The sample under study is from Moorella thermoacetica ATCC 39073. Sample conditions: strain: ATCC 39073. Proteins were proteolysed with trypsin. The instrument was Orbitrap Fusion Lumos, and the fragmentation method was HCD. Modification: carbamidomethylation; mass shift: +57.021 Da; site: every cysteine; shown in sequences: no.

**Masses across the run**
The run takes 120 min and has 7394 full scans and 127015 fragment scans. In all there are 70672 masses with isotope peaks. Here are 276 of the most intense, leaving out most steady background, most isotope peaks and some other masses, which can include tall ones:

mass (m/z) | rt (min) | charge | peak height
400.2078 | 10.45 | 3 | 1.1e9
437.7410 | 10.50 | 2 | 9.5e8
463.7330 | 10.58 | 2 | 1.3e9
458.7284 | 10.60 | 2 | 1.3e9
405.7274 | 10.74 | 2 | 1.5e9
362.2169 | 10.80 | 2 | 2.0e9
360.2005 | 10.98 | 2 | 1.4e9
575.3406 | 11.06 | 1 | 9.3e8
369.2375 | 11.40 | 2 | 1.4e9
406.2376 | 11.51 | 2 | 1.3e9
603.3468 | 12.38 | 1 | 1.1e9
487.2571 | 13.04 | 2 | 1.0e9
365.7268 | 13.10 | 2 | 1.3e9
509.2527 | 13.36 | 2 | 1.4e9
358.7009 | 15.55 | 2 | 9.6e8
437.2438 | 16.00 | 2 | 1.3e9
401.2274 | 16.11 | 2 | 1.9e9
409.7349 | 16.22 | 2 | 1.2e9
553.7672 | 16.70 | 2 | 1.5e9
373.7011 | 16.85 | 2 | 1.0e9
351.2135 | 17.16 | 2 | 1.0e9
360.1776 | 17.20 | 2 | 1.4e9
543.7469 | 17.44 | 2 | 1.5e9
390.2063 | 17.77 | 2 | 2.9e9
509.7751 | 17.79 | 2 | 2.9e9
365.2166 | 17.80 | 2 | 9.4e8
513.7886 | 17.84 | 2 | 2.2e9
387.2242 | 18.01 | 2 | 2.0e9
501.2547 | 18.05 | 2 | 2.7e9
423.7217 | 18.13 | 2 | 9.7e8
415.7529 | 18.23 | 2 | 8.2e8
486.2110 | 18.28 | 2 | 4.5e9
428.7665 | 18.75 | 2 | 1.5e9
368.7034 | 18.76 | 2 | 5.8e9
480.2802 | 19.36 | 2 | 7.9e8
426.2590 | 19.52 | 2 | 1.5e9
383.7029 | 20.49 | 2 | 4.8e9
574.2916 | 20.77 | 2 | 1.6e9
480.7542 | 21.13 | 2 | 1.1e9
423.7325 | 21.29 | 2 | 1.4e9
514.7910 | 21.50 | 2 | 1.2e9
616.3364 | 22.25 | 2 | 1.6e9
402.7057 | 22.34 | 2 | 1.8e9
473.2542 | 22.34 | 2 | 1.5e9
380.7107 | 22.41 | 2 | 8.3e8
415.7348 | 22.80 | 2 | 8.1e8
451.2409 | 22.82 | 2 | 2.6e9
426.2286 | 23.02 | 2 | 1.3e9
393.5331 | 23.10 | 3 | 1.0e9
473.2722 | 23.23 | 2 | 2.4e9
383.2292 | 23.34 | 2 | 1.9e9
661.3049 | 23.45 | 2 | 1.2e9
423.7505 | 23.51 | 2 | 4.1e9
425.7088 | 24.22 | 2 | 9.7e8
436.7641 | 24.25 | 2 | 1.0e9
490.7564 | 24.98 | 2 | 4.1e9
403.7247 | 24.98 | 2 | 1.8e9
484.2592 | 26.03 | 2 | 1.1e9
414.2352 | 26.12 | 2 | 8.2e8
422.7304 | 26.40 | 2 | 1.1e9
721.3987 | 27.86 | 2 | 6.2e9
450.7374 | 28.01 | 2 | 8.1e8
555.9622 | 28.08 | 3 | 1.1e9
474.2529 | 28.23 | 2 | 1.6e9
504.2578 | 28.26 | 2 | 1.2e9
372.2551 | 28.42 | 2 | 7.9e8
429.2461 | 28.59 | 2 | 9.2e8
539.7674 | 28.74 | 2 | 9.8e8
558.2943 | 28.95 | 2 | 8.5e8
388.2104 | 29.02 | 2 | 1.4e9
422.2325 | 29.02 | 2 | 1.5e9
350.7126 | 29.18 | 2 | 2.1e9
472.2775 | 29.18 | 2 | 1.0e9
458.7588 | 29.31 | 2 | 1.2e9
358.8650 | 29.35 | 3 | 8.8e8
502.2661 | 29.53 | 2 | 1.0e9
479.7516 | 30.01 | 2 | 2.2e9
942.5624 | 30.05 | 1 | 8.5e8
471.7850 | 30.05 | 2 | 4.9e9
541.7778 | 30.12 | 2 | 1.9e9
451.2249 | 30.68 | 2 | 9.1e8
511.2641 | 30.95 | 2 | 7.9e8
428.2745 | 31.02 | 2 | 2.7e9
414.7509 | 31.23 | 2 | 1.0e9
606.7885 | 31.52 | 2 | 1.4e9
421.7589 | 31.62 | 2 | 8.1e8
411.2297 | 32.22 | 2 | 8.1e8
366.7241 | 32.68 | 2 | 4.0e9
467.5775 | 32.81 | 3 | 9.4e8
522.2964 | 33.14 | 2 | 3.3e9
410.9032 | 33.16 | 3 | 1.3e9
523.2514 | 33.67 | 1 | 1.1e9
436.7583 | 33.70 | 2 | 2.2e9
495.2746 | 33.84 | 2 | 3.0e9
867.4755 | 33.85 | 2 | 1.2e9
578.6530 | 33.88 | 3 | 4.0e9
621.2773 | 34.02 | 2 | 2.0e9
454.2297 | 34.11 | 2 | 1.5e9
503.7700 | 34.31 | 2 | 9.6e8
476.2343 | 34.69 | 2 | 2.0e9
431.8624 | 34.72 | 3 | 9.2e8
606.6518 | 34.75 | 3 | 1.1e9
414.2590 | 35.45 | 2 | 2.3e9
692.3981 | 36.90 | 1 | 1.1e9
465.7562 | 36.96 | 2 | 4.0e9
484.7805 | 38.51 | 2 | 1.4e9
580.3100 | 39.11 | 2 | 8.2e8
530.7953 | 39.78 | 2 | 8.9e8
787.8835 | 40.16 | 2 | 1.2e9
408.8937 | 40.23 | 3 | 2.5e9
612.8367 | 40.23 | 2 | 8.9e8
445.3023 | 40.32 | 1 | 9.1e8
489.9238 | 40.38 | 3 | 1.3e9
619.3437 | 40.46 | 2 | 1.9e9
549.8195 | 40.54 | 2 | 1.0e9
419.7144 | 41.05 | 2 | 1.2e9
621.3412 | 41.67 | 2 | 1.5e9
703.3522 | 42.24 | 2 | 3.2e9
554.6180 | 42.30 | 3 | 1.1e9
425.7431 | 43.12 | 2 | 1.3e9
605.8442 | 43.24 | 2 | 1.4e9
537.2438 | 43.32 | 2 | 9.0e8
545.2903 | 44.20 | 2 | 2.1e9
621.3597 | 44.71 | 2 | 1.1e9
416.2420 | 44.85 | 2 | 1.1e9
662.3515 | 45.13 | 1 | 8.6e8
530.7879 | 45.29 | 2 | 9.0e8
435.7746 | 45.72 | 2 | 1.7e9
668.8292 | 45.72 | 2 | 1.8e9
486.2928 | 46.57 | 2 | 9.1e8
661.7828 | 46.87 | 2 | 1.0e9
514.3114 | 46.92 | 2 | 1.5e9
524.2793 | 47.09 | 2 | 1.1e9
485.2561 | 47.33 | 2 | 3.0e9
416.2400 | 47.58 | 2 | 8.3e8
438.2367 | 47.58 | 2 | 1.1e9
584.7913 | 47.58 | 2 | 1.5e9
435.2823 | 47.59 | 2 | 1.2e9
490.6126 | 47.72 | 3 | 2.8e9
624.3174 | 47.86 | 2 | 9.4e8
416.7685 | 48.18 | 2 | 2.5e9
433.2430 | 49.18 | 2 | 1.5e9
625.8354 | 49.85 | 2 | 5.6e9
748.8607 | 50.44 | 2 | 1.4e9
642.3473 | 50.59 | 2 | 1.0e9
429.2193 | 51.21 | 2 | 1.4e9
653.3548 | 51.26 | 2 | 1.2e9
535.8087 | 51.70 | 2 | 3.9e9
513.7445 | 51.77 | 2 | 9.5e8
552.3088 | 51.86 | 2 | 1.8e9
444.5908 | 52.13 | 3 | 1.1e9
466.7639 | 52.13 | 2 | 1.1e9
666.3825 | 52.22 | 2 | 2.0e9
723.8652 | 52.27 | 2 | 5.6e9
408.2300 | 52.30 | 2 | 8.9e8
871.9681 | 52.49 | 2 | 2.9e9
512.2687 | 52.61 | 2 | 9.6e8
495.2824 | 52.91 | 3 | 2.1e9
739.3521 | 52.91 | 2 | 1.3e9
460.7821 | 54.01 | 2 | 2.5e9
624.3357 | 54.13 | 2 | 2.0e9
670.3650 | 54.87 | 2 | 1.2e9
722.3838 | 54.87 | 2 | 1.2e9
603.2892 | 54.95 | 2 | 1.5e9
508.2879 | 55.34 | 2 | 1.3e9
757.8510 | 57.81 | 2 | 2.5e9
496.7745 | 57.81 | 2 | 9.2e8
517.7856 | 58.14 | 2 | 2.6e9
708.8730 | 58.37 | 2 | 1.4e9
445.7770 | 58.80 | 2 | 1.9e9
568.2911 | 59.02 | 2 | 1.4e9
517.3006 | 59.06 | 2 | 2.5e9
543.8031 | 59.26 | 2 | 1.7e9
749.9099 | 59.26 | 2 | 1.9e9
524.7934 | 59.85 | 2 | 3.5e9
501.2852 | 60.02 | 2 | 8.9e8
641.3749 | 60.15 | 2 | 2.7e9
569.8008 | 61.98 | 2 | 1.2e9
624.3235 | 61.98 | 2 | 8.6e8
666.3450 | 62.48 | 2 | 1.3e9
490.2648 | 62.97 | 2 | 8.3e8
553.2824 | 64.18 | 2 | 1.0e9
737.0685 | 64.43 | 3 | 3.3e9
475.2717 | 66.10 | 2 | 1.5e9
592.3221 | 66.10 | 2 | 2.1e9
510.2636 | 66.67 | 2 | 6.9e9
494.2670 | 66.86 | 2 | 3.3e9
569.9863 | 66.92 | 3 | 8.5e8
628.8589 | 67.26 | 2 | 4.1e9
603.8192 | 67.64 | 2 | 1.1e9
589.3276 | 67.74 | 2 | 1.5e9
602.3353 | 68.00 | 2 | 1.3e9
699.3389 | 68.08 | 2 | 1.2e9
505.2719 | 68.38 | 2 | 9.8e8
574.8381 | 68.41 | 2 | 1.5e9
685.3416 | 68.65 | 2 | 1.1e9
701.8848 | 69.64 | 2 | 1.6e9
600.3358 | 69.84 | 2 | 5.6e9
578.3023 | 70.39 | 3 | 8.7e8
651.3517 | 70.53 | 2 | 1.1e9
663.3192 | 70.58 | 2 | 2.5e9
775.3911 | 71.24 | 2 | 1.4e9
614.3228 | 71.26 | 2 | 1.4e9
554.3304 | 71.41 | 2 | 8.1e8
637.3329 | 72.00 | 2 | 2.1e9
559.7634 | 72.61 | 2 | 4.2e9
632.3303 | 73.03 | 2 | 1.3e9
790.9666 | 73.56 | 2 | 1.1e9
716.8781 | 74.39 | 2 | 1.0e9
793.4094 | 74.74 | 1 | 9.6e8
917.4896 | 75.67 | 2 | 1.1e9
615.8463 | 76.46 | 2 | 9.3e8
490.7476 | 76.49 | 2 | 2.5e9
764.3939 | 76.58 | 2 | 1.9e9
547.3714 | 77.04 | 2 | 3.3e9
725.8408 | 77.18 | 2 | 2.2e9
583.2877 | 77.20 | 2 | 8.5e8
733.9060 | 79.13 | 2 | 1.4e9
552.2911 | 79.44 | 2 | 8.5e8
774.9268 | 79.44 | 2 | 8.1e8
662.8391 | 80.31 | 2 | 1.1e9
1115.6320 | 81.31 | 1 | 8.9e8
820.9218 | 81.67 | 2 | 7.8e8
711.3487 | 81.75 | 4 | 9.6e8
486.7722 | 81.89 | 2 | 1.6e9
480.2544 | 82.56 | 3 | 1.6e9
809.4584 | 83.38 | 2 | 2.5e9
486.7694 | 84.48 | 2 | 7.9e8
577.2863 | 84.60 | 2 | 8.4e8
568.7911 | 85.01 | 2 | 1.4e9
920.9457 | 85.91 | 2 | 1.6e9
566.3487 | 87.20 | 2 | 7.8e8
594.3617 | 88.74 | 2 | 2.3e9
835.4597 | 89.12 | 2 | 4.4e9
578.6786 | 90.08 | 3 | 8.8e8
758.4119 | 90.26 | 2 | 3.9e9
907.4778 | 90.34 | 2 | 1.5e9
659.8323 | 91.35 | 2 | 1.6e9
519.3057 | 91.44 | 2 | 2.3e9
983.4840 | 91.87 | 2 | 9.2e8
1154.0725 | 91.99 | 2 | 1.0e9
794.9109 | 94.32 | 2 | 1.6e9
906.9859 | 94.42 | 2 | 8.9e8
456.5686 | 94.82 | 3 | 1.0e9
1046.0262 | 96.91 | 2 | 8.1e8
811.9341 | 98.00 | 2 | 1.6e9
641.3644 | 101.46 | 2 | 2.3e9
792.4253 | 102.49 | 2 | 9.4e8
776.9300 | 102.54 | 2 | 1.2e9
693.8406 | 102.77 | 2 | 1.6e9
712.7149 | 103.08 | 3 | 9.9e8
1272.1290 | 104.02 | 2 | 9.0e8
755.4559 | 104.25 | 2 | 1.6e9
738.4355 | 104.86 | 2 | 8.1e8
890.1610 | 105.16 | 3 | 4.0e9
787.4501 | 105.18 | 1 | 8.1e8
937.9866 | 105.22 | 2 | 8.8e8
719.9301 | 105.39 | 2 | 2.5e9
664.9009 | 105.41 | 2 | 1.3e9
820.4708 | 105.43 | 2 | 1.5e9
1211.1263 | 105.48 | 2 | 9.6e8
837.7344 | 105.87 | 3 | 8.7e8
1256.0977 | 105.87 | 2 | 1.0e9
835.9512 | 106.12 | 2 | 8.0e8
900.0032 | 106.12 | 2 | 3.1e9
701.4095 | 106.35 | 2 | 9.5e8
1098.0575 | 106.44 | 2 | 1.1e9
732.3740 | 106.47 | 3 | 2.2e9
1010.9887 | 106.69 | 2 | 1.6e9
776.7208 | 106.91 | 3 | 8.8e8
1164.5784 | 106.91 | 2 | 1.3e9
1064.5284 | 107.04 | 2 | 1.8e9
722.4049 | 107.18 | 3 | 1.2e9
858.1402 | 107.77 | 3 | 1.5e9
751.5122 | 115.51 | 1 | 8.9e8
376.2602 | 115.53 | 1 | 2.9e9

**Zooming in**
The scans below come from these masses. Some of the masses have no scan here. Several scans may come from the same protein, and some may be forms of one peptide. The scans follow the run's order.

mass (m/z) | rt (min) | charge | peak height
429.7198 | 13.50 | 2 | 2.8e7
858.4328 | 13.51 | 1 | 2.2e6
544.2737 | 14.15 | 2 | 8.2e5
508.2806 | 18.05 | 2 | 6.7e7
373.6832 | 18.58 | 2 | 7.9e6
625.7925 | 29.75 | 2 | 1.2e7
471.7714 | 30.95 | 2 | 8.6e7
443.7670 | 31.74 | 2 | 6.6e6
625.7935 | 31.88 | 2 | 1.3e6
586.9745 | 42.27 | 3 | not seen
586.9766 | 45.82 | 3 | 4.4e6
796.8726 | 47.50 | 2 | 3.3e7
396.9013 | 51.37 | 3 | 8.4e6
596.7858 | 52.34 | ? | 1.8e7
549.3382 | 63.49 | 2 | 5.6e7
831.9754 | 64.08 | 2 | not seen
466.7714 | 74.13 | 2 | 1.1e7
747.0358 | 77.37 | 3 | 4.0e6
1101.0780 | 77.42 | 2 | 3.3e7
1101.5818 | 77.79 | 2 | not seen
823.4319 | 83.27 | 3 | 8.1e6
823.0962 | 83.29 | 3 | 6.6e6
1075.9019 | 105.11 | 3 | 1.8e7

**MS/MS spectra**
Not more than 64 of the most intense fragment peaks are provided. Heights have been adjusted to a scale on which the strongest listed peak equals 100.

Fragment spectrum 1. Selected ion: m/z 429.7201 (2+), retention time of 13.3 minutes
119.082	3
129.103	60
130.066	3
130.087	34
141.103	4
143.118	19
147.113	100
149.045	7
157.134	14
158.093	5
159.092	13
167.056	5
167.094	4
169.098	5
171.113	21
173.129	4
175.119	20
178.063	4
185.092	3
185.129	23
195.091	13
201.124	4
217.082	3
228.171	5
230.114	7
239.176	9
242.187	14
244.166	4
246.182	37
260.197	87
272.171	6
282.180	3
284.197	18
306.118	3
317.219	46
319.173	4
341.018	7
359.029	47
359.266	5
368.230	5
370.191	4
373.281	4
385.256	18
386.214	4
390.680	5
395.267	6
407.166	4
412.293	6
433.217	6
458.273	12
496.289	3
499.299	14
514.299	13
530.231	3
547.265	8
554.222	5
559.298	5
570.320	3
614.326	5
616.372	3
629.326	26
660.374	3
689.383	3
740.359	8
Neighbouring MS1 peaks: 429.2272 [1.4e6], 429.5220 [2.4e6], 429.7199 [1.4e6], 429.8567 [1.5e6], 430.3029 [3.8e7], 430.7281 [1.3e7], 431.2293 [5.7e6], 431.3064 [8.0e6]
Peak annotations: 175.119 y1 +R, 385.256 y3 +PL, 514.299 y4 +E, 629.326 y5 +D, 230.114 b2 +TQ, 158.093 y1-NH3, 368.230 y3-NH3, 496.289 y4-H2O, 740.359 y6-NH3, 370.191 y6-H2O²⁺
Potential peptides:
1) TQDEPLR	0.90
Protein: Copper amine oxidase-like protein (Moth_2083, Q2RGR3)

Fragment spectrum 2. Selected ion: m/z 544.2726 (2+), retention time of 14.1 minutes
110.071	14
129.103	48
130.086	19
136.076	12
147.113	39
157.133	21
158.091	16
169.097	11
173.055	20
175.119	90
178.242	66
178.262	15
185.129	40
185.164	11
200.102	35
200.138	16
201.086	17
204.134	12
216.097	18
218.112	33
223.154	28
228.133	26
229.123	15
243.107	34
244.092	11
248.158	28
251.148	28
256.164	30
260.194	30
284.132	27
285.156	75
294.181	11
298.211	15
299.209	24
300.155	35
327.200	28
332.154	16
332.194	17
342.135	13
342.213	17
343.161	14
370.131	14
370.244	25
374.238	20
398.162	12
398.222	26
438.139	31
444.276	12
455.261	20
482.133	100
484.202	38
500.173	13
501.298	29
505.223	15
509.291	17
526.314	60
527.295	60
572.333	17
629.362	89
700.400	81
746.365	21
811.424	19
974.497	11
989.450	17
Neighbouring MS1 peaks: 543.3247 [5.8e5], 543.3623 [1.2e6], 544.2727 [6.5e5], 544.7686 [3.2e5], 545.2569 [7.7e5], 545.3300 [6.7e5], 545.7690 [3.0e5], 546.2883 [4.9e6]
Peak annotations: 147.113 y1 +K, 248.158 y2 +T, 444.276 y4 +PV, 501.298 y5 +G, 572.333 y6 +A, 629.362 y7 +G, 700.400 y8 +A, 173.055 b2 +DG, 129.103 y1-H2O, 130.086 y1-NH3, 811.424 y9-NH3, 370.131 b4-H2O, 200.102 int. AGA
Potential peptides:
1) DGSQAGAGPVTK	0.99
Protein: Copper amine oxidase-like protein (Moth_2083, Q2RGR3)

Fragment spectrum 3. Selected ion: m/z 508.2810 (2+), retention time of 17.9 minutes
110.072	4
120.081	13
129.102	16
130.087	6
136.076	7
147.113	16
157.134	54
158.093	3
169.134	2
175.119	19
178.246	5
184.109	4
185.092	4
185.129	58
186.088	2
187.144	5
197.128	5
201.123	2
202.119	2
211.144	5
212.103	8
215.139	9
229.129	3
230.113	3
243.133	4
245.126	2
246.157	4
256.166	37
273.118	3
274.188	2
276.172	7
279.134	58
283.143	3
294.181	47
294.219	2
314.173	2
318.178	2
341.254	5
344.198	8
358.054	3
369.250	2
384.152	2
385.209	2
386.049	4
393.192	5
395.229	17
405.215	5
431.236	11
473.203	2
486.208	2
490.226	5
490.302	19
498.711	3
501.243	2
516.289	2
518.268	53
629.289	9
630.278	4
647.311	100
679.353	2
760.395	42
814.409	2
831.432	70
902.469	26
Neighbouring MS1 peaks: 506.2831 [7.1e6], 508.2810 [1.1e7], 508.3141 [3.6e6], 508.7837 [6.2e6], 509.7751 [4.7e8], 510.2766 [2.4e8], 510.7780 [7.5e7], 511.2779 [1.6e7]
Peak annotations: 175.119 y1 +R, 246.157 y2 +A, 431.236 y4 +GQ, 518.268 y5 +S, 647.311 y6 +E, 760.395 y7 +I, 831.432 y8 +A, 902.469 y9 +A, 185.129 b2 +LA, 256.166 b3 +A, 369.250 b4 +I, 158.093 y1-NH3, 229.129 y2-NH3, 501.243 y5-NH3, 630.278 y6-NH3, 814.409 y8-NH3, 157.134 a2, 341.254 a4, 186.088 int. GQ, 215.139 int. IE-CO, 243.133 int. IE, 273.118 int. SGQ, 314.173 int. AIE, 385.209 int. AAIE
Potential peptides:
1) LAAIESGQAR	0.99
Protein: Copper amine oxidase-like protein (Moth_2083, Q2RGR3)

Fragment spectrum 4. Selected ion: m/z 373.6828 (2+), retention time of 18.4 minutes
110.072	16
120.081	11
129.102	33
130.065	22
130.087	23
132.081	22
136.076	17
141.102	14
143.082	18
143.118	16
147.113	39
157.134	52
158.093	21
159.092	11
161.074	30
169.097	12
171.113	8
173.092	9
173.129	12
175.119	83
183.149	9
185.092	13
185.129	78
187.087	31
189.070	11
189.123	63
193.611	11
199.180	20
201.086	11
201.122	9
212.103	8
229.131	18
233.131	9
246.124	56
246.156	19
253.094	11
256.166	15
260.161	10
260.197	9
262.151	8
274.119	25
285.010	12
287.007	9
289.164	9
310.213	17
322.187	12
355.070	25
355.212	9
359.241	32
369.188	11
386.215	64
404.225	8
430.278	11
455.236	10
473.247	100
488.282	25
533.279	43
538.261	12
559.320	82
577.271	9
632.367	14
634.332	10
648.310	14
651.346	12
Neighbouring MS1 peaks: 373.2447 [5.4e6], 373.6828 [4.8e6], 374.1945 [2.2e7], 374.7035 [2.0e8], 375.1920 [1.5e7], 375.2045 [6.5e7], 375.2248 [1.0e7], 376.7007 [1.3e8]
Peak annotations: 175.119 y1 +R, 289.164 y3 +GG, 386.215 y4 +P, 193.611 y4²⁺, 473.247 y5 +S, 274.119 b2 +SW, 158.093 y1-NH3, 369.188 y4-NH3, 455.236 y5-H2O, 246.124 a2, 212.103 int. PGG, 159.092 Imm-W
Potential peptides:
1) SWSPGGR	0.90
Protein: Copper amine oxidase-like protein (Moth_2083, Q2RGR3)

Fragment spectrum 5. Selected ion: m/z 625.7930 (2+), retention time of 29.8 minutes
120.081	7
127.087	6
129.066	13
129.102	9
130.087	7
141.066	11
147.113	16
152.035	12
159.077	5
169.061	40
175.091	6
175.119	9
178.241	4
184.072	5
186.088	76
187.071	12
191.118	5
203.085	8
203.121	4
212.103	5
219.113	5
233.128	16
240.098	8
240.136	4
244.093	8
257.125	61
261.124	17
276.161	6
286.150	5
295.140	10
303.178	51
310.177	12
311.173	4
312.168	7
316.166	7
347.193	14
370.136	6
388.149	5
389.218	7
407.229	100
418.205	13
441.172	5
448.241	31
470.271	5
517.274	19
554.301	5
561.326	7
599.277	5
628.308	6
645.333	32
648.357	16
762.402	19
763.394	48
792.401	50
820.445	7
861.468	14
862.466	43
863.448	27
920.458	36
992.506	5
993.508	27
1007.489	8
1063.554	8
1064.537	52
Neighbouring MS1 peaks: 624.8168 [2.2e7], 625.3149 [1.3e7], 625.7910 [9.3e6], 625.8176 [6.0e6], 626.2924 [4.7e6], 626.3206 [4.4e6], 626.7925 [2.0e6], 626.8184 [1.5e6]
Peak annotations: 175.119 y1 +R, 303.178 y2 +Q, 418.205 y3 +D, 517.274 y4 +V, 645.333 y5 +Q, 792.401 y6 +F, 920.458 y8 +GA, 1007.489 y9 +S, 187.071 b2 +AD, 244.093 b3 +G, 388.149 b5 +SG, 286.150 y2-NH3, 628.308 y5-NH3, 169.061 b2-H2O, 370.136 b5-H2O, 441.172 b6-H2O, 159.077 a2, 120.081 Imm-F
Potential peptides:
1) ADGSGAFQVDQR	0.99
Protein: Copper amine oxidase-like protein (Moth_2083, Q2RGR3)

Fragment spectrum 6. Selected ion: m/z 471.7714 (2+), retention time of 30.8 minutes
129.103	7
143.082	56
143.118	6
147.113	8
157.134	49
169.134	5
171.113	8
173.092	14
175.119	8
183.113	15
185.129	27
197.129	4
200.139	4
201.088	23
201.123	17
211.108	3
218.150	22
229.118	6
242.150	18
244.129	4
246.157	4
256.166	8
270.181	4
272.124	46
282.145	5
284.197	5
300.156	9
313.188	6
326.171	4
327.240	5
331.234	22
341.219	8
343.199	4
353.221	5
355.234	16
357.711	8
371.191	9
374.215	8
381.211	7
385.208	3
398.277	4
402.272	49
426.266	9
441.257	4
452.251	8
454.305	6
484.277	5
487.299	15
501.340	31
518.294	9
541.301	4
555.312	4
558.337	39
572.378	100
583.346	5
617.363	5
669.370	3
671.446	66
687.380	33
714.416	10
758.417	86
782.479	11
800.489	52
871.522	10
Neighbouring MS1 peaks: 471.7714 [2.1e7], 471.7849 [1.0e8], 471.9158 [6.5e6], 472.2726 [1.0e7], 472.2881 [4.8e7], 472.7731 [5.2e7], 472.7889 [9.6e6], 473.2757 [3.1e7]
Peak annotations: 175.119 y1 +R, 246.157 y2 +A, 374.215 y3 +Q, 487.299 y4 +L, 558.337 y5 +A, 687.380 y6 +E, 758.417 y7 +A, 185.129 b2 +AL, 256.166 b3 +A, 385.208 b4 +E, 669.370 y6-H2O, 157.134 a2, 313.188 int. ALQ
Potential peptides:
1) ALAEALQAR	0.50
2) ALAEAIQAR	0.50
Mass alone cannot separate the I and L versions.
Protein: Copper amine oxidase-like protein (Moth_2083, Q2RGR3)
Probably co-isolated: AAEVAVALAK [z=2] - 143.082 b2, 147.113 y1, 218.150 y2, 272.124 b3, 331.234 y3, 371.191 b4, 402.272 y4, 501.340 y5, 541.301 b6, 572.378 y6, 671.446 y7, 800.489 y8, 871.522 y9

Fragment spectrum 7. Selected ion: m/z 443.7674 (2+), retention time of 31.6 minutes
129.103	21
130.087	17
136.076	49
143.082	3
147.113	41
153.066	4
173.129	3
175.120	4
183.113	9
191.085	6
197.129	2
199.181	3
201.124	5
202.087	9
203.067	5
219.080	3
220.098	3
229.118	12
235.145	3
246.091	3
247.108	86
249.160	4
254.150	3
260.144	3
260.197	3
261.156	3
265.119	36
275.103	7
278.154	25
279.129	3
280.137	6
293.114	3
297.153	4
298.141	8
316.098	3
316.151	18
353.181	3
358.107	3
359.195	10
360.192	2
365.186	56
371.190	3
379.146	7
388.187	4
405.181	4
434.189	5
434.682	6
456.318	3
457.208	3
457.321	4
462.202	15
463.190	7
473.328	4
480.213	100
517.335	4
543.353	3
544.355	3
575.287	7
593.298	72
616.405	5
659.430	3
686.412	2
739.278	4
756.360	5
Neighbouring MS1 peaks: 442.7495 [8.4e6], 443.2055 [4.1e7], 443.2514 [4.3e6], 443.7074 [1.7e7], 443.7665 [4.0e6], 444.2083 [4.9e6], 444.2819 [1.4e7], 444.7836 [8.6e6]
Peak annotations: 147.113 y1 +K, 359.195 y3 +PD, 686.412 y6 +TLI, 201.124 b2 +VT, 129.103 y1-H2O, 130.087 y1-NH3, 183.113 b2-H2O, 173.129 a2
Potential peptides:
1) VTTLIPDK	0.85
Protein: Copper amine oxidase-like protein (Moth_2083, Q2RGR3)

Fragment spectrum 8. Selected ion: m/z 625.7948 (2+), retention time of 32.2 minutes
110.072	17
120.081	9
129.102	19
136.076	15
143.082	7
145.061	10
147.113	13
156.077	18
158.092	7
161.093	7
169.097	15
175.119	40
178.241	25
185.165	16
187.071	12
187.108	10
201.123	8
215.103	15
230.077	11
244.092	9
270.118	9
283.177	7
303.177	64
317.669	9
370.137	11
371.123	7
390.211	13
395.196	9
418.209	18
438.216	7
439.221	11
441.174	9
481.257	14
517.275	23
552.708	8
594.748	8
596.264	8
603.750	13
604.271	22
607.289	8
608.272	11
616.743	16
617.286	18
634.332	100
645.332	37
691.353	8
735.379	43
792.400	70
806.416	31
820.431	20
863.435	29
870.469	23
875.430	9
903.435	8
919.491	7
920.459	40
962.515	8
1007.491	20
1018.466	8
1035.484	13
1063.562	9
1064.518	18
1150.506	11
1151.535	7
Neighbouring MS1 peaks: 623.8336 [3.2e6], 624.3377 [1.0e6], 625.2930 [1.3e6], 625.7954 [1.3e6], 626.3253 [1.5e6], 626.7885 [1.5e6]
Same precursor as scan 5, but 2 min later. Recurring here: scan 5's y1, y2, y3, y4, y5, y6, y8 and y9.
Peak annotations: 175.119 y1 +R, 303.177 y2 +Q, 418.209 y3 +D, 517.275 y4 +V, 645.332 y5 +Q, 792.400 y6 +F, 863.435 y7 +A, 920.459 y8 +G, 1007.491 y9 +S, 1064.518 y10 +G, 187.071 b2 +AD, 244.092 b3 +G, 158.092 y1-NH3, 903.435 y8-NH3, 370.137 b5-H2O, 441.174 b6-H2O, 120.081 Imm-F
Potential peptides:
1) ADGSGAFQVDQR	0.99
Protein: Copper amine oxidase-like protein (Moth_2083, Q2RGR3)

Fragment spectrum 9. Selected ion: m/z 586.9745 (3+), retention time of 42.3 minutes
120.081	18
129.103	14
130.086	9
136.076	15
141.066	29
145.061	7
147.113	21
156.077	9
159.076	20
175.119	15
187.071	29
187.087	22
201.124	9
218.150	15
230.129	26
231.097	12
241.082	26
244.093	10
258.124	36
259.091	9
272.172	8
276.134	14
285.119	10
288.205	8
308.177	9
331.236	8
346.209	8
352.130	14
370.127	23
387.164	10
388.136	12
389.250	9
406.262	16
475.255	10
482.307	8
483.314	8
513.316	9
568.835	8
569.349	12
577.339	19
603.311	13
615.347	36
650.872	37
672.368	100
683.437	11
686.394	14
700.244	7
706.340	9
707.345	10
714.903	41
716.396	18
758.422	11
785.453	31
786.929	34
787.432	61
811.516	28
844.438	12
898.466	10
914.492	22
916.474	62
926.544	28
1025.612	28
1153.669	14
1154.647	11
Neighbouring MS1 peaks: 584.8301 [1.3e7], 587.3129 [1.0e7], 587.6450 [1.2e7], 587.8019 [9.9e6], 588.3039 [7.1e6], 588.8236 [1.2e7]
Relative to scan 8, this peptide measures about 508.33 Da heavier. Recurring here: scan 8's b2 and b3. Shifted by that mass: scan 8's y2 to 811.516 (y7 here), y3 to 926.544 (y8 here), y4 to 1025.612 (y9 here), y5 to 1153.669 (y10 here).
Peak annotations: 147.113 y1 +K, 218.150 y2 +A, 331.236 y3 +L, 811.516 y7, 406.262 y7²⁺, 926.544 y8 +D, 1025.612 y9 +V, 513.316 y9²⁺, 1153.669 y10 +Q, 577.339 y10²⁺, 650.872 y11²⁺ +F, 686.394 y12²⁺ +A, 714.903 y13²⁺ +G, 758.422 y14²⁺ +S, 786.929 y15²⁺ +G, 844.438 y16²⁺ +D, 187.071 b2 +AD, 244.093 b3 +G, 129.103 y1-H2O, 130.086 y1-NH3, 201.124 y2-NH3, 706.340 b14-NH3²⁺, 159.076 a2, 276.134 int. GAF, 120.081 Imm-F, 787.432 y15²⁺ iso1
Potential peptides:
1) ADGSGAFQVDQRPVLAK	0.99
Protein: Copper amine oxidase-like protein (Moth_2083, Q2RGR3)
Probably co-isolated: EEELGPETLR [z=2] - 175.119 y1, 259.091 b2, 288.205 y2, 388.136 b3, 389.250 y3, 615.347 y5, 672.368 y6, 785.453 y7, 914.492 y8

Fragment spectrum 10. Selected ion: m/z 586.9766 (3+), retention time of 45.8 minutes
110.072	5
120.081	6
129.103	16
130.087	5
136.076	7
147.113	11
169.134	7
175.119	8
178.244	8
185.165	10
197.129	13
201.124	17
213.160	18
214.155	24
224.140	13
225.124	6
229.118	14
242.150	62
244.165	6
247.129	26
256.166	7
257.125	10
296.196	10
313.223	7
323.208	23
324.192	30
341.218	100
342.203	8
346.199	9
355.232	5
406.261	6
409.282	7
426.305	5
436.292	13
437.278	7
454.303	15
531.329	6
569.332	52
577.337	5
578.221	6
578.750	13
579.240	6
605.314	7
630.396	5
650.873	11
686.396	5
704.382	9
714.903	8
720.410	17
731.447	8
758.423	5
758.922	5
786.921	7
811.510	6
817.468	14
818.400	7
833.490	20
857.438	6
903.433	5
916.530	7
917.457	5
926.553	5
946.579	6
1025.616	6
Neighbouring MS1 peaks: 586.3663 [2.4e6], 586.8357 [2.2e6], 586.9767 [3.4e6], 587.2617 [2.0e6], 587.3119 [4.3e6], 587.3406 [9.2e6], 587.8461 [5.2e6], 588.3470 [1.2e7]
The same precursor as scan 9, but 4 min later. Recurring here: that scan's y8, y9, y10²⁺, y11²⁺, y12²⁺, y13²⁺, y14²⁺ and y15²⁺.
Peak annotations: 147.113 y1 +K, 811.510 y7, 406.261 y7²⁺, 926.553 y8 +D, 1025.616 y9 +V, 577.337 y10²⁺ +Q, 650.873 y11²⁺ +F, 686.396 y12²⁺ +A, 714.903 y13²⁺ +G, 758.423 y14²⁺ +S, 786.921 y15²⁺ +G, 129.103 y1-H2O, 130.087 y1-NH3, 201.124 y2-NH3, 313.223 y3-H2O, 120.081 Imm-F, 758.922 y14²⁺ iso1
Potential peptides:
1) ADGSGAFQVDQRPVLAK	0.90
Protein: Copper amine oxidase-like protein (Moth_2083, Q2RGR3)
Probably co-isolated: DLIINAYKPK [z=2] - 229.118 b2, 244.165 y2, 342.203 b3, 569.332 b5, 720.410 y6, 833.490 y7, 946.579 y8

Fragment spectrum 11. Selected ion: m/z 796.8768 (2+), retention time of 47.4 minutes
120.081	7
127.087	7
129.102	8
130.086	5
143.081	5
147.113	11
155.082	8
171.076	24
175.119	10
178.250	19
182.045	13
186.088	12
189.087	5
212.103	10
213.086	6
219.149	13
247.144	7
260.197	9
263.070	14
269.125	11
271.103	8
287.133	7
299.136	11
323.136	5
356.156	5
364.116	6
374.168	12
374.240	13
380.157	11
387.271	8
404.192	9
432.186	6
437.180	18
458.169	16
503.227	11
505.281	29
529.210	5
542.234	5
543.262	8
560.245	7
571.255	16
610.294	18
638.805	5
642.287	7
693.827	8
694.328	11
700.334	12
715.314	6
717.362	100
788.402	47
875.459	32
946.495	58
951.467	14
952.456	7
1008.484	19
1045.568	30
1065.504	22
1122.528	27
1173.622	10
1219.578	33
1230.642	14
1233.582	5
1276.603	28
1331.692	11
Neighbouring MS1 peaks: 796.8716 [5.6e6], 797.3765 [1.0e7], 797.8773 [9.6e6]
Peak annotations: 147.113 y1 +K, 260.197 y2 +L, 374.240 y3 +N, 505.281 y4 +M, 717.362 y6 +PD, 788.402 y7 +A, 951.467 y8 +Y, 1008.484 y9 +G, 1065.504 y10 +G, 1122.528 y11 +G, 1219.578 y12 +P, 610.294 y12²⁺, 1276.603 y13 +G, 638.805 y13²⁺, 189.087 b2 +ST, 374.168 b4 +QG, 642.287 b8, 129.102 y1-H2O, 130.086 y1-NH3, 700.334 y6-NH3, 693.827 y14-H2O²⁺, 694.328 y14-NH3²⁺, 171.076 b2-H2O, 299.136 b3-H2O, 356.156 b4-H2O, 127.087 int. GP-CO, 155.082 int. GP, 186.088 int. QG, 212.103 int. GPG, 213.086 int. PD, 269.125 int. GPGG, 432.186 int. PGGGY, 458.169 int. PDMN, 503.227 int. PGGGYA, 571.255 int. PDMNL
Potential peptides:
1) STQGPGGGYAPDMNLK	0.99
Protein: Copper amine oxidase-like protein (Moth_2083, Q2RGR3)

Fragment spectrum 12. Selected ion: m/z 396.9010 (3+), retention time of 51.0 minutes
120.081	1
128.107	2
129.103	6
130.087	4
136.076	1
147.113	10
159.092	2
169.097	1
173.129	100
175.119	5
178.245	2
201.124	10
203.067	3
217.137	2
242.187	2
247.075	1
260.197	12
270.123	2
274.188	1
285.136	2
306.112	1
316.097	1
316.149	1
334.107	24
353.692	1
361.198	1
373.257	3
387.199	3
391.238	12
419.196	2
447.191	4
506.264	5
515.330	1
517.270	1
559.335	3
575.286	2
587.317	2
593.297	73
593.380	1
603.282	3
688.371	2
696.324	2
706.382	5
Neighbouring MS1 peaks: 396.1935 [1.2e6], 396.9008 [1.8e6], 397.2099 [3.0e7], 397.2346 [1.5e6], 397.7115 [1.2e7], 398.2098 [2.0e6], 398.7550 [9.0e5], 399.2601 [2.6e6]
Peak annotations: 175.119 y1 +R, 274.188 y2 +V, 373.257 y3 +V, 559.335 y4 +W, 120.081 b3-H2O²⁺, 169.097 b4-NH3²⁺, 136.076 Imm-Y, 159.092 Imm-W
Potential peptides:
1) AGKPYLWVVR	0.90
Protein: Copper amine oxidase-like protein (Moth_2083, Q2RGR3)
Probably co-isolated: SLSDMLK [z=2] - 147.113 y1, 201.124 b2, 260.197 y2, 391.238 y3, 506.264 y4, 593.297 y5, 706.382 y6

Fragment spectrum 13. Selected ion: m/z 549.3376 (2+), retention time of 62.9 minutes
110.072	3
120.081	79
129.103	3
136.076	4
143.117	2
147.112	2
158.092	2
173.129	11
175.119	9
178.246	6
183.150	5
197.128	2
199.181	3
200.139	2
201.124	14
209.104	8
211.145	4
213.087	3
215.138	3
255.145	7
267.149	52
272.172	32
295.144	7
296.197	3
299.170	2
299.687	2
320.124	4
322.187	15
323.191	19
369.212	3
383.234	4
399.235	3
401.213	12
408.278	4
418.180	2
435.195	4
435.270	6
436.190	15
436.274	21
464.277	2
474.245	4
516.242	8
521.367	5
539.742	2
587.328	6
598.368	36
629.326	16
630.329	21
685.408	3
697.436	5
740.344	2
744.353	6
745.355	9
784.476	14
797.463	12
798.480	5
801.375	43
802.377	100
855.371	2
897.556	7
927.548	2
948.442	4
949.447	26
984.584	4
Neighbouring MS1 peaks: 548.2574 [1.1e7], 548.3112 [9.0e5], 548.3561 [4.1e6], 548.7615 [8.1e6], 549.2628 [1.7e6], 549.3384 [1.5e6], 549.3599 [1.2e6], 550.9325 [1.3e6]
Peak annotations: 175.119 y1 +R, 598.368 y5, 299.687 y5²⁺, 697.436 y6 +V, 784.476 y7 +S, 897.556 y8 +L, 984.584 y9 +S, 201.124 b2 +LS, 158.092 y1-NH3, 296.197 b3-H2O, 173.129 a2
Potential peptides:
1) LSLSVPVQVR	0.99
Protein: Copper amine oxidase-like protein (Moth_2083, Q2RGR3)
Probably co-isolated: FFGDLDEPR [z=2] - 272.172 y2, 295.144 b2, 401.213 y3, 516.242 y4, 629.326 y5, 744.353 y6, 801.375 y7, 948.442 y8

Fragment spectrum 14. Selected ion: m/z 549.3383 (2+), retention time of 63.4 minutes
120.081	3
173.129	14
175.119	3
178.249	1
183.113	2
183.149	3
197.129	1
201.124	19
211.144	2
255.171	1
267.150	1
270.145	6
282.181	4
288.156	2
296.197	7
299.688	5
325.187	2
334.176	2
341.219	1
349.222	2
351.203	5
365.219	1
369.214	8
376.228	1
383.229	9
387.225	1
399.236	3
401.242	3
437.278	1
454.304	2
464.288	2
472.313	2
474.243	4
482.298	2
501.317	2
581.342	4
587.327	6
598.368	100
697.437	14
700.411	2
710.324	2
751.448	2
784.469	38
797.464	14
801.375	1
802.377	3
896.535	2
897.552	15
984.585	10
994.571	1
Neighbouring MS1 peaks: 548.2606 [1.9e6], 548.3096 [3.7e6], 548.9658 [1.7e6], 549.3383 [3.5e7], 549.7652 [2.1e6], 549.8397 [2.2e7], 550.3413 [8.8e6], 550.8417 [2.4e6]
The same precursor as scan 13 and at about the same time. Recurring here: scan 13's b2, y1, y5, y5²⁺, y6, y7, y8 and y9.
Peak annotations: 175.119 y1 +R, 501.317 y4 +VQV, 598.368 y5 +P, 299.688 y5²⁺, 697.437 y6 +V, 349.222 y6²⁺, 784.469 y7 +S, 897.552 y8 +L, 984.585 y9 +S, 201.124 b2 +LS, 401.242 b4 +LS, 581.342 y5-NH3, 183.113 b2-H2O, 296.197 b3-H2O, 383.229 b4-H2O, 482.298 b5-H2O, 173.129 a2, 197.129 int. VP, 270.145 int. SLS-H2O, 288.156 int. SLS, 325.187 int. PVQ, 387.225 int. SLSV
Potential peptides:
1) LSLSVPVQVR	0.99
Protein: Copper amine oxidase-like protein (Moth_2083, Q2RGR3)

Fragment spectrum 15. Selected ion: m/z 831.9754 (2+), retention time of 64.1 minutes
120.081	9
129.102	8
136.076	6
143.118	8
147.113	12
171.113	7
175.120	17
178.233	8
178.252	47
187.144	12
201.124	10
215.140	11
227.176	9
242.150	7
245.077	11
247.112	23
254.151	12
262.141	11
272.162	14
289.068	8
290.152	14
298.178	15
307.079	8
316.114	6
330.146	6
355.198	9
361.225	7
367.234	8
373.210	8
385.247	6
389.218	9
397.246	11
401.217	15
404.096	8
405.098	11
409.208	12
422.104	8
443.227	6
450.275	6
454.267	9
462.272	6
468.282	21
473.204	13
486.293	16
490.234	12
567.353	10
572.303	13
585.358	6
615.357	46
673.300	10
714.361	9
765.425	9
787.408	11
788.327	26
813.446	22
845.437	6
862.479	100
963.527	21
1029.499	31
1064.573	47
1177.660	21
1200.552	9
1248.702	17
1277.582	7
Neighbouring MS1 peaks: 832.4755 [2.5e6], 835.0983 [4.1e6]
Peak annotations: 175.120 y1 +R, 401.217 y3 +PE, 765.425 y7, 862.479 y8 +P, 963.527 y9 +T, 1064.573 y10 +T, 1177.660 y11 +I, 1248.702 y12 +A, 215.140 b2 +TL, 486.293 b5 +TVA, 298.178 b3-H2O, 397.246 b4-H2O, 468.282 b5-H2O, 187.144 a2, 254.151 int. TVA-H2O, 272.162 int. TVA, 385.247 int. LTVA, 462.272 int. PPPAV
Potential peptides:
1) TLTVAITTPPPAVPER	0.99
Protein: Copper amine oxidase-like protein (Moth_2083, Q2RGR3)

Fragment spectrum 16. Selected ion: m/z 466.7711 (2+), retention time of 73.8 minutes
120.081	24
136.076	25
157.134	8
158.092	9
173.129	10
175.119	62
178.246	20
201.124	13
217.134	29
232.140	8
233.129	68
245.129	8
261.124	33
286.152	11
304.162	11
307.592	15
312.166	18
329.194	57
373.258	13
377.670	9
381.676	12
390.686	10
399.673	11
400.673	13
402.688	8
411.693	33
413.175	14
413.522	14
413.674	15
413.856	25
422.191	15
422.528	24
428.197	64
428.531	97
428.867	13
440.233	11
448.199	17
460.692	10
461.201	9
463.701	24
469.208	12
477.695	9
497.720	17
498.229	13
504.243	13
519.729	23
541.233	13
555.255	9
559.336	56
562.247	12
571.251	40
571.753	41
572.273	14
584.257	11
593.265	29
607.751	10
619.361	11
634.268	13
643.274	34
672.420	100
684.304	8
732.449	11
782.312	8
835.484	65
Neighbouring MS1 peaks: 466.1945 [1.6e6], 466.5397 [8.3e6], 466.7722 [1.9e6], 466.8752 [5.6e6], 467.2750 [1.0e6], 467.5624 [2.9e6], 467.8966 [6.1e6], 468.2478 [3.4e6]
Against scan 12, this peptide measures about 256.15 Da lighter. The peaks in common include that scan's y1, y3 and y4.
Peak annotations: 175.119 y1 +R, 373.258 y3 +VV, 559.336 y4 +W, 672.420 y5 +L, 835.484 y6 +Y, 261.124 b2 +PY, 158.092 y1-NH3, 233.129 a2, 136.076 Imm-Y
Potential peptides:
1) PYLWVVR	0.98
Protein: Copper amine oxidase-like protein (Moth_2083, Q2RGR3)

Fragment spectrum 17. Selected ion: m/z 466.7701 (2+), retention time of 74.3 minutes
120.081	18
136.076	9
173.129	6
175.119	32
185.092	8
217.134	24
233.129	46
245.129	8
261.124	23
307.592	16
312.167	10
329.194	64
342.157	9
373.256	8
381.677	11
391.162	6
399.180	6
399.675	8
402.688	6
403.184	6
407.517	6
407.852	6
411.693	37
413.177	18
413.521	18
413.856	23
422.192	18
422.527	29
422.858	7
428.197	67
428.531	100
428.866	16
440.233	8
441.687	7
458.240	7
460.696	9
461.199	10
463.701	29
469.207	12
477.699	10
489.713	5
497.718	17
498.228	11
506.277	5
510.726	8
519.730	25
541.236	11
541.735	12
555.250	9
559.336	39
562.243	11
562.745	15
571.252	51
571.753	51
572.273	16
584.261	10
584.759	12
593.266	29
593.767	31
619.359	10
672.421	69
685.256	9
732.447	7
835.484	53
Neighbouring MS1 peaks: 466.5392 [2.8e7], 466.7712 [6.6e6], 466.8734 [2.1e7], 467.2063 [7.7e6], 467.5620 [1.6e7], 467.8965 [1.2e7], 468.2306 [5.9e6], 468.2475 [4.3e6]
Same precursor as scan 16. The peaks in common include that scan's b2, y1, y3, y4, y5 and y6.
Peak annotations: 175.119 y1 +R, 373.256 y3 +VV, 559.336 y4 +W, 672.421 y5 +L, 835.484 y6 +Y, 261.124 b2 +PY, 233.129 a2, 136.076 Imm-Y
Potential peptides:
1) PYLWVVR	0.99
Protein: Copper amine oxidase-like protein (Moth_2083, Q2RGR3)

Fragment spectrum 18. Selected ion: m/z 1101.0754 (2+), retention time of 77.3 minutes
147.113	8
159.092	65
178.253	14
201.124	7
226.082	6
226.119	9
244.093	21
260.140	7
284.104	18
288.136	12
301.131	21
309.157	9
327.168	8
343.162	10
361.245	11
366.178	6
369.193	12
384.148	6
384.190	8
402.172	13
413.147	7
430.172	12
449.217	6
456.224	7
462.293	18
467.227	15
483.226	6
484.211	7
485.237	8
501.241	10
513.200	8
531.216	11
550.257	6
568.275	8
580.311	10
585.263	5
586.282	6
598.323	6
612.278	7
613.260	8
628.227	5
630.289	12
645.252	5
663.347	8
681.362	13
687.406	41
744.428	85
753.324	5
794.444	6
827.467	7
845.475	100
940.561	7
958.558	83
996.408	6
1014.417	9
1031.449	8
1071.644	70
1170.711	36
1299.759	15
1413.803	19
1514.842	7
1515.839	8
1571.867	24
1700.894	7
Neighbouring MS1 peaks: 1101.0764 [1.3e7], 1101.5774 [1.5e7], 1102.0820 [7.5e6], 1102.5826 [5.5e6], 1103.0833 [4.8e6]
Peak annotations: 147.113 y1 +K, 361.245 y3 +TI, 462.293 y4 +T, 687.406 y6 +PQ, 744.428 y7 +G, 845.475 y8 +T, 958.558 y9 +I, 1071.644 y10 +I, 1170.711 y11 +V, 1299.759 y12 +E, 1413.803 y13 +N, 1514.842 y14 +T, 1571.867 y15 +G, 201.124 b2 +VT, 630.289 b5 +WNE, 1031.449 b9, 827.467 y8-H2O, 369.193 b3-H2O, 612.278 b5-H2O, 613.260 b5-NH3, 1014.417 b9-NH3, 226.082 int. NE-H2O, 226.119 int. PQ, 244.093 int. NE, 260.140 int. TW-CO, 288.136 int. TW, 301.131 int. WN, 309.157 int. PQT-H2O, 327.168 int. PQT, 343.162 int. NEV, 384.190 int. TGPQ, 430.172 int. WNE, 159.092 Imm-W, 1515.839 y14 iso1
Potential peptides:
1) VTWNEGTNEVIITGPQTTIK	0.99
Protein: Copper amine oxidase-like protein (Moth_2083, Q2RGR3)

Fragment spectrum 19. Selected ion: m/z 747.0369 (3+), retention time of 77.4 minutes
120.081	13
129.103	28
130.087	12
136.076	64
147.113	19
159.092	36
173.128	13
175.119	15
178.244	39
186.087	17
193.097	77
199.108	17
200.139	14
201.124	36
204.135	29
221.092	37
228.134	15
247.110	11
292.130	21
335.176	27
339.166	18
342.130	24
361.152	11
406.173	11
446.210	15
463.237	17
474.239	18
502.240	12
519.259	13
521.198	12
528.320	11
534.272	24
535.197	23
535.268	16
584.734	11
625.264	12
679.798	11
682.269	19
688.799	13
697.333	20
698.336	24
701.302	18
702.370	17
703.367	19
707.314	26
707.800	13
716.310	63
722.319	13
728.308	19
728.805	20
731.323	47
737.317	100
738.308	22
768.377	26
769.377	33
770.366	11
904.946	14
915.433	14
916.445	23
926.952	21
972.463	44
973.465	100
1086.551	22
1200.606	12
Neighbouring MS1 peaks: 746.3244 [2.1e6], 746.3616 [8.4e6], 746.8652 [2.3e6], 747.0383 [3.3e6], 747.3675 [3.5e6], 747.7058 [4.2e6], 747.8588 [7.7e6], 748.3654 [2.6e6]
Peak annotations: 147.113 y1 +K, 926.952 y17²⁺, 201.124 b2 +VT, 129.103 y1-H2O, 130.087 y1-NH3, 768.377 y14-NH3²⁺, 173.128 a2, 159.092 Imm-W
Potential peptides:
1) VTWNEGTNEVIITGPQTTIK and a calcium ion in place of two protons (+37.947 Da), position not fixed by the fragments	0.35
Protein: Copper amine oxidase-like protein (Moth_2083, Q2RGR3), if the peptide is right

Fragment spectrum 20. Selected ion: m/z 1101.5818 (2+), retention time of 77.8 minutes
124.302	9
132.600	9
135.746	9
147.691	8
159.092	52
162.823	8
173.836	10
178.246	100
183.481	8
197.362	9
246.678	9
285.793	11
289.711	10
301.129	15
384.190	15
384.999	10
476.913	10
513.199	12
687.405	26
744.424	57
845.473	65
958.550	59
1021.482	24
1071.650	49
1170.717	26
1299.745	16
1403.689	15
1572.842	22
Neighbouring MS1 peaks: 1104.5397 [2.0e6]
Peak annotations: 687.405 y6, 744.424 y7 +G, 845.473 y8 +T, 958.550 y9 +I, 1071.650 y10 +I, 1170.717 y11 +V, 1299.745 y12 +E, 301.129 int. WN, 384.190 int. TGPQ, 159.092 Imm-W
Potential peptides:
1) VTWNEGTNEVIITGPQTTIK picked at isotope +1	0.75
2) VTWNEGTN[Deamidated]EVIITGPQTTIK	0.15
The 1 Da shift has two readings: isotope or deamidation.
Protein: Copper amine oxidase-like protein (Moth_2083, Q2RGR3)

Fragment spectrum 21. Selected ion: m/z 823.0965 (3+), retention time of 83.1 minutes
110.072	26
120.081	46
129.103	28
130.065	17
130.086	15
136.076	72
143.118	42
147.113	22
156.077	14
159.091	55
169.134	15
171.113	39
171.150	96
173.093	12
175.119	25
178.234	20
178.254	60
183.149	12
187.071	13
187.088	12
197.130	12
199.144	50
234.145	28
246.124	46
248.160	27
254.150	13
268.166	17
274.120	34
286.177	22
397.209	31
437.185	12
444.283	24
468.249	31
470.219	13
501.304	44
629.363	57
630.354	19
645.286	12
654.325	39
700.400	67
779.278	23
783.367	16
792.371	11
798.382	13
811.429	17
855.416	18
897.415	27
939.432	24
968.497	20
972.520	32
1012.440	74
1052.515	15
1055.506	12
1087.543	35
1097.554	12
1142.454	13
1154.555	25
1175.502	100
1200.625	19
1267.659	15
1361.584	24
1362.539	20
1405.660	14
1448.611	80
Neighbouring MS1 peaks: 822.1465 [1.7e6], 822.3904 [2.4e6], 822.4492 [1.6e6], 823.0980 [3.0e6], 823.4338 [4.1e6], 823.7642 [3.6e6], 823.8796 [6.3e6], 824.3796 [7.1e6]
Relative to scan 2, this peptide measures about 1379.74 Da heavier. Shared peaks include that scan's y1, y2, y4, y5, y7 and y8.
Peak annotations: 147.113 y1 +K, 248.160 y2 +T, 444.283 y4 +PV, 501.304 y5 +G, 629.363 y7 +GA, 700.400 y8 +A, 972.520 y11 +GSQ, 1087.543 y12 +D, 1200.625 y13 +L, 171.113 b2 +VA, 855.416 b8, 968.497 b9 +L, 1267.659 b11 +WL, 129.103 y1-H2O, 130.086 y1-NH3, 811.429 y9-NH3, 1052.515 b21-NH3²⁺, 143.118 a2, 254.150 int. GPV, 110.072 Imm-H, 120.081 Imm-F, 159.091 Imm-W
Potential peptides:
1) VAFTANNHLWLLDGSQAGAGPVTK	0.99
Protein: Copper amine oxidase-like protein (Moth_2083, Q2RGR3)
Probably co-isolated: VVSWYDNEWAYSK [z=2] - 199.144 b2, 234.145 y2, 286.177 b3, 397.209 y3, 468.249 y4, 654.325 y5, 783.367 y6, 897.415 y7, 1012.440 y8, 1175.502 y9, 1361.584 y10, 1448.611 y11

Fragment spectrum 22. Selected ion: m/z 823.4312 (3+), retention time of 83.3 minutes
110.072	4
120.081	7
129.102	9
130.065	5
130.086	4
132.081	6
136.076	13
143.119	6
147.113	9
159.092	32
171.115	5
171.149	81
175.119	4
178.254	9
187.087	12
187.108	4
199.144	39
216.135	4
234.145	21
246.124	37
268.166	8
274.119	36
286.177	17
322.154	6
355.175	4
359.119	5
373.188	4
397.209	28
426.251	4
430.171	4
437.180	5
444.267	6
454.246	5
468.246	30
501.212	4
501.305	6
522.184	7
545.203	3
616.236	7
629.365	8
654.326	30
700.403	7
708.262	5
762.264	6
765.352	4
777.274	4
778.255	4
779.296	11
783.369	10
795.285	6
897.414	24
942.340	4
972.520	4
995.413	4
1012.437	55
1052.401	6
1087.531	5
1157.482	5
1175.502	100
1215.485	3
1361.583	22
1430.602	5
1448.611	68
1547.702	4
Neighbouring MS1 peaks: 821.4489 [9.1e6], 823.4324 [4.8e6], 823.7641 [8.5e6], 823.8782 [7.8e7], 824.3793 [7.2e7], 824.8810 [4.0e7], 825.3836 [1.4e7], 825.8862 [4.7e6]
Peak annotations: 147.113 y1 +K, 501.305 y5, 629.365 y7 +GA, 700.403 y8 +A, 972.520 y11 +GSQ, 1087.531 y12 +D, 171.115 b2 +VA, 129.102 y1-H2O, 130.086 y1-NH3, 143.119 a2, 110.072 Imm-H, 120.081 Imm-F, 159.092 Imm-W
Potential peptides:
1) VAFTANNHLWLLDGSQAGAGPVTK picked at isotope +1	0.55
Protein: Copper amine oxidase-like protein (Moth_2083, Q2RGR3), if the peptide is right

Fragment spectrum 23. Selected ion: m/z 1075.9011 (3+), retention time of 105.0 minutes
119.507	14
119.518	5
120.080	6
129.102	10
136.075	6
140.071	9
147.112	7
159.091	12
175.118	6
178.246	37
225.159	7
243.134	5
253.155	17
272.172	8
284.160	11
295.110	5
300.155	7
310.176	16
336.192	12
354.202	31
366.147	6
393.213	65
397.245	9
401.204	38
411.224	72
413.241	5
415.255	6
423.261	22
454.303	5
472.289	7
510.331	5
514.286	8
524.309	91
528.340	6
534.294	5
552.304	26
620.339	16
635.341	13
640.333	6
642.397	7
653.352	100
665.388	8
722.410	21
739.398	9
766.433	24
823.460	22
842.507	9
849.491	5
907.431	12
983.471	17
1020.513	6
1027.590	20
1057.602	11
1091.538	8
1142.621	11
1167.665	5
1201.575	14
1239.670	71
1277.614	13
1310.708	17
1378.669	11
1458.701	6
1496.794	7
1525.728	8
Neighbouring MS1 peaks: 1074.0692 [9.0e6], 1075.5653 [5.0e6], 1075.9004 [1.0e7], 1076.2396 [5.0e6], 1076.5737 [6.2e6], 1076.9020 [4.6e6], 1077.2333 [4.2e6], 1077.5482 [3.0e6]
Peak annotations: 175.118 y1 +R, 272.172 y2 +P, 472.289 y4 +SL, 642.397 y6 +AV, 842.507 y8 +SL, 1027.590 y10 +GQ, 1142.621 y11 +D, 1239.670 y12 +P, 620.339 y12²⁺, 1310.708 y13 +A, 1496.794 y14 +W, 415.255 b4, 528.340 b5 +I, 1167.665 b11, 413.241 y8-NH3²⁺, 1020.513 y19-H2O²⁺, 284.160 b3-H2O, 397.245 b4-H2O, 510.331 b5-H2O, 722.410 b7-H2O, 300.155 int. GEL, 640.333 int. PDKGEL, 120.080 Imm-F, 159.091 Imm-W
Potential peptides:
1) VTTLIPDKGELVEDFAWAPDGQSLAVSLPR picked at isotope +1	0.90
Protein: Copper amine oxidase-like protein (Moth_2083, Q2RGR3)

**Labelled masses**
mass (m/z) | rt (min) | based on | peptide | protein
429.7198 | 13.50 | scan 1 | TQDEPLR | Copper amine oxidase-like protein (Q2RGR3)
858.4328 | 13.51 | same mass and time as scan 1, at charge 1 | TQDEPLR | Copper amine oxidase-like protein (Q2RGR3)
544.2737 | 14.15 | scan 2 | DGSQAGAGPVTK | Copper amine oxidase-like protein (Q2RGR3)
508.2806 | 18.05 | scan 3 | LAAIESGQAR | Copper amine oxidase-like protein (Q2RGR3)
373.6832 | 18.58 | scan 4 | SWSPGGR | Copper amine oxidase-like protein (Q2RGR3)
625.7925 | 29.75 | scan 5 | ADGSGAFQVDQR | Copper amine oxidase-like protein (Q2RGR3)
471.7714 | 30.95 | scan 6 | ALAEALQAR (I or L uncertain) | Copper amine oxidase-like protein (Q2RGR3)
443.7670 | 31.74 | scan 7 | VTTLIPDK | Copper amine oxidase-like protein (Q2RGR3)
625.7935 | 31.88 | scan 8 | ADGSGAFQVDQR | Copper amine oxidase-like protein (Q2RGR3)
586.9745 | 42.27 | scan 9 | ADGSGAFQVDQRPVLAK | Copper amine oxidase-like protein (Q2RGR3)
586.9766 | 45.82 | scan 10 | ADGSGAFQVDQRPVLAK | Copper amine oxidase-like protein (Q2RGR3)
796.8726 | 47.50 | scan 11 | STQGPGGGYAPDMNLK | Copper amine oxidase-like protein (Q2RGR3)
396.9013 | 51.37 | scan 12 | AGKPYLWVVR | Copper amine oxidase-like protein (Q2RGR3)
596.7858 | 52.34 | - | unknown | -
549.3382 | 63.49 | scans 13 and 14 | LSLSVPVQVR | Copper amine oxidase-like protein (Q2RGR3)
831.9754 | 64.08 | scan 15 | TLTVAITTPPPAVPER | Copper amine oxidase-like protein (Q2RGR3)
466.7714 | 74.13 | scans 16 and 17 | PYLWVVR | Copper amine oxidase-like protein (Q2RGR3)
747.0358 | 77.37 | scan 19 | VTWNEGTNEVIITGPQTTIK and a calcium ion in place of two protons (+37.947 Da), position not fixed by the fragments (only a guess) | Copper amine oxidase-like protein (Q2RGR3), if the peptide is right
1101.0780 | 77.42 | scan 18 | VTWNEGTNEVIITGPQTTIK | Copper amine oxidase-like protein (Q2RGR3)
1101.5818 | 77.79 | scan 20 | VTWNEGTNEVIITGPQTTIK picked at isotope +1 (uncertain) | Copper amine oxidase-like protein (Q2RGR3)
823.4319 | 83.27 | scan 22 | VAFTANNHLWLLDGSQAGAGPVTK picked at isotope +1 (uncertain) | Copper amine oxidase-like protein (Q2RGR3), if the peptide is right
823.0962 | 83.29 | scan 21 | VAFTANNHLWLLDGSQAGAGPVTK | Copper amine oxidase-like protein (Q2RGR3)
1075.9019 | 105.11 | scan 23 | VTTLIPDKGELVEDFAWAPDGQSLAVSLPR picked at isotope +1 | Copper amine oxidase-like protein (Q2RGR3)

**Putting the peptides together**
- Scans 1, 2, 3, 4, 5, 6, 7, 8, 9, 10, 11, 12, 13, 14, 15, 16, 17, 18, 20, 21 and 23: 16 peptides of Copper amine oxidase-like protein (Moth_2083, Q2RGR3). These scans cover residues 63-91, 106-115, 140-155, 165-188, 216-242, 255-317 and 352-358 of its 763 residues. Scans 19 and 22 may belong here too.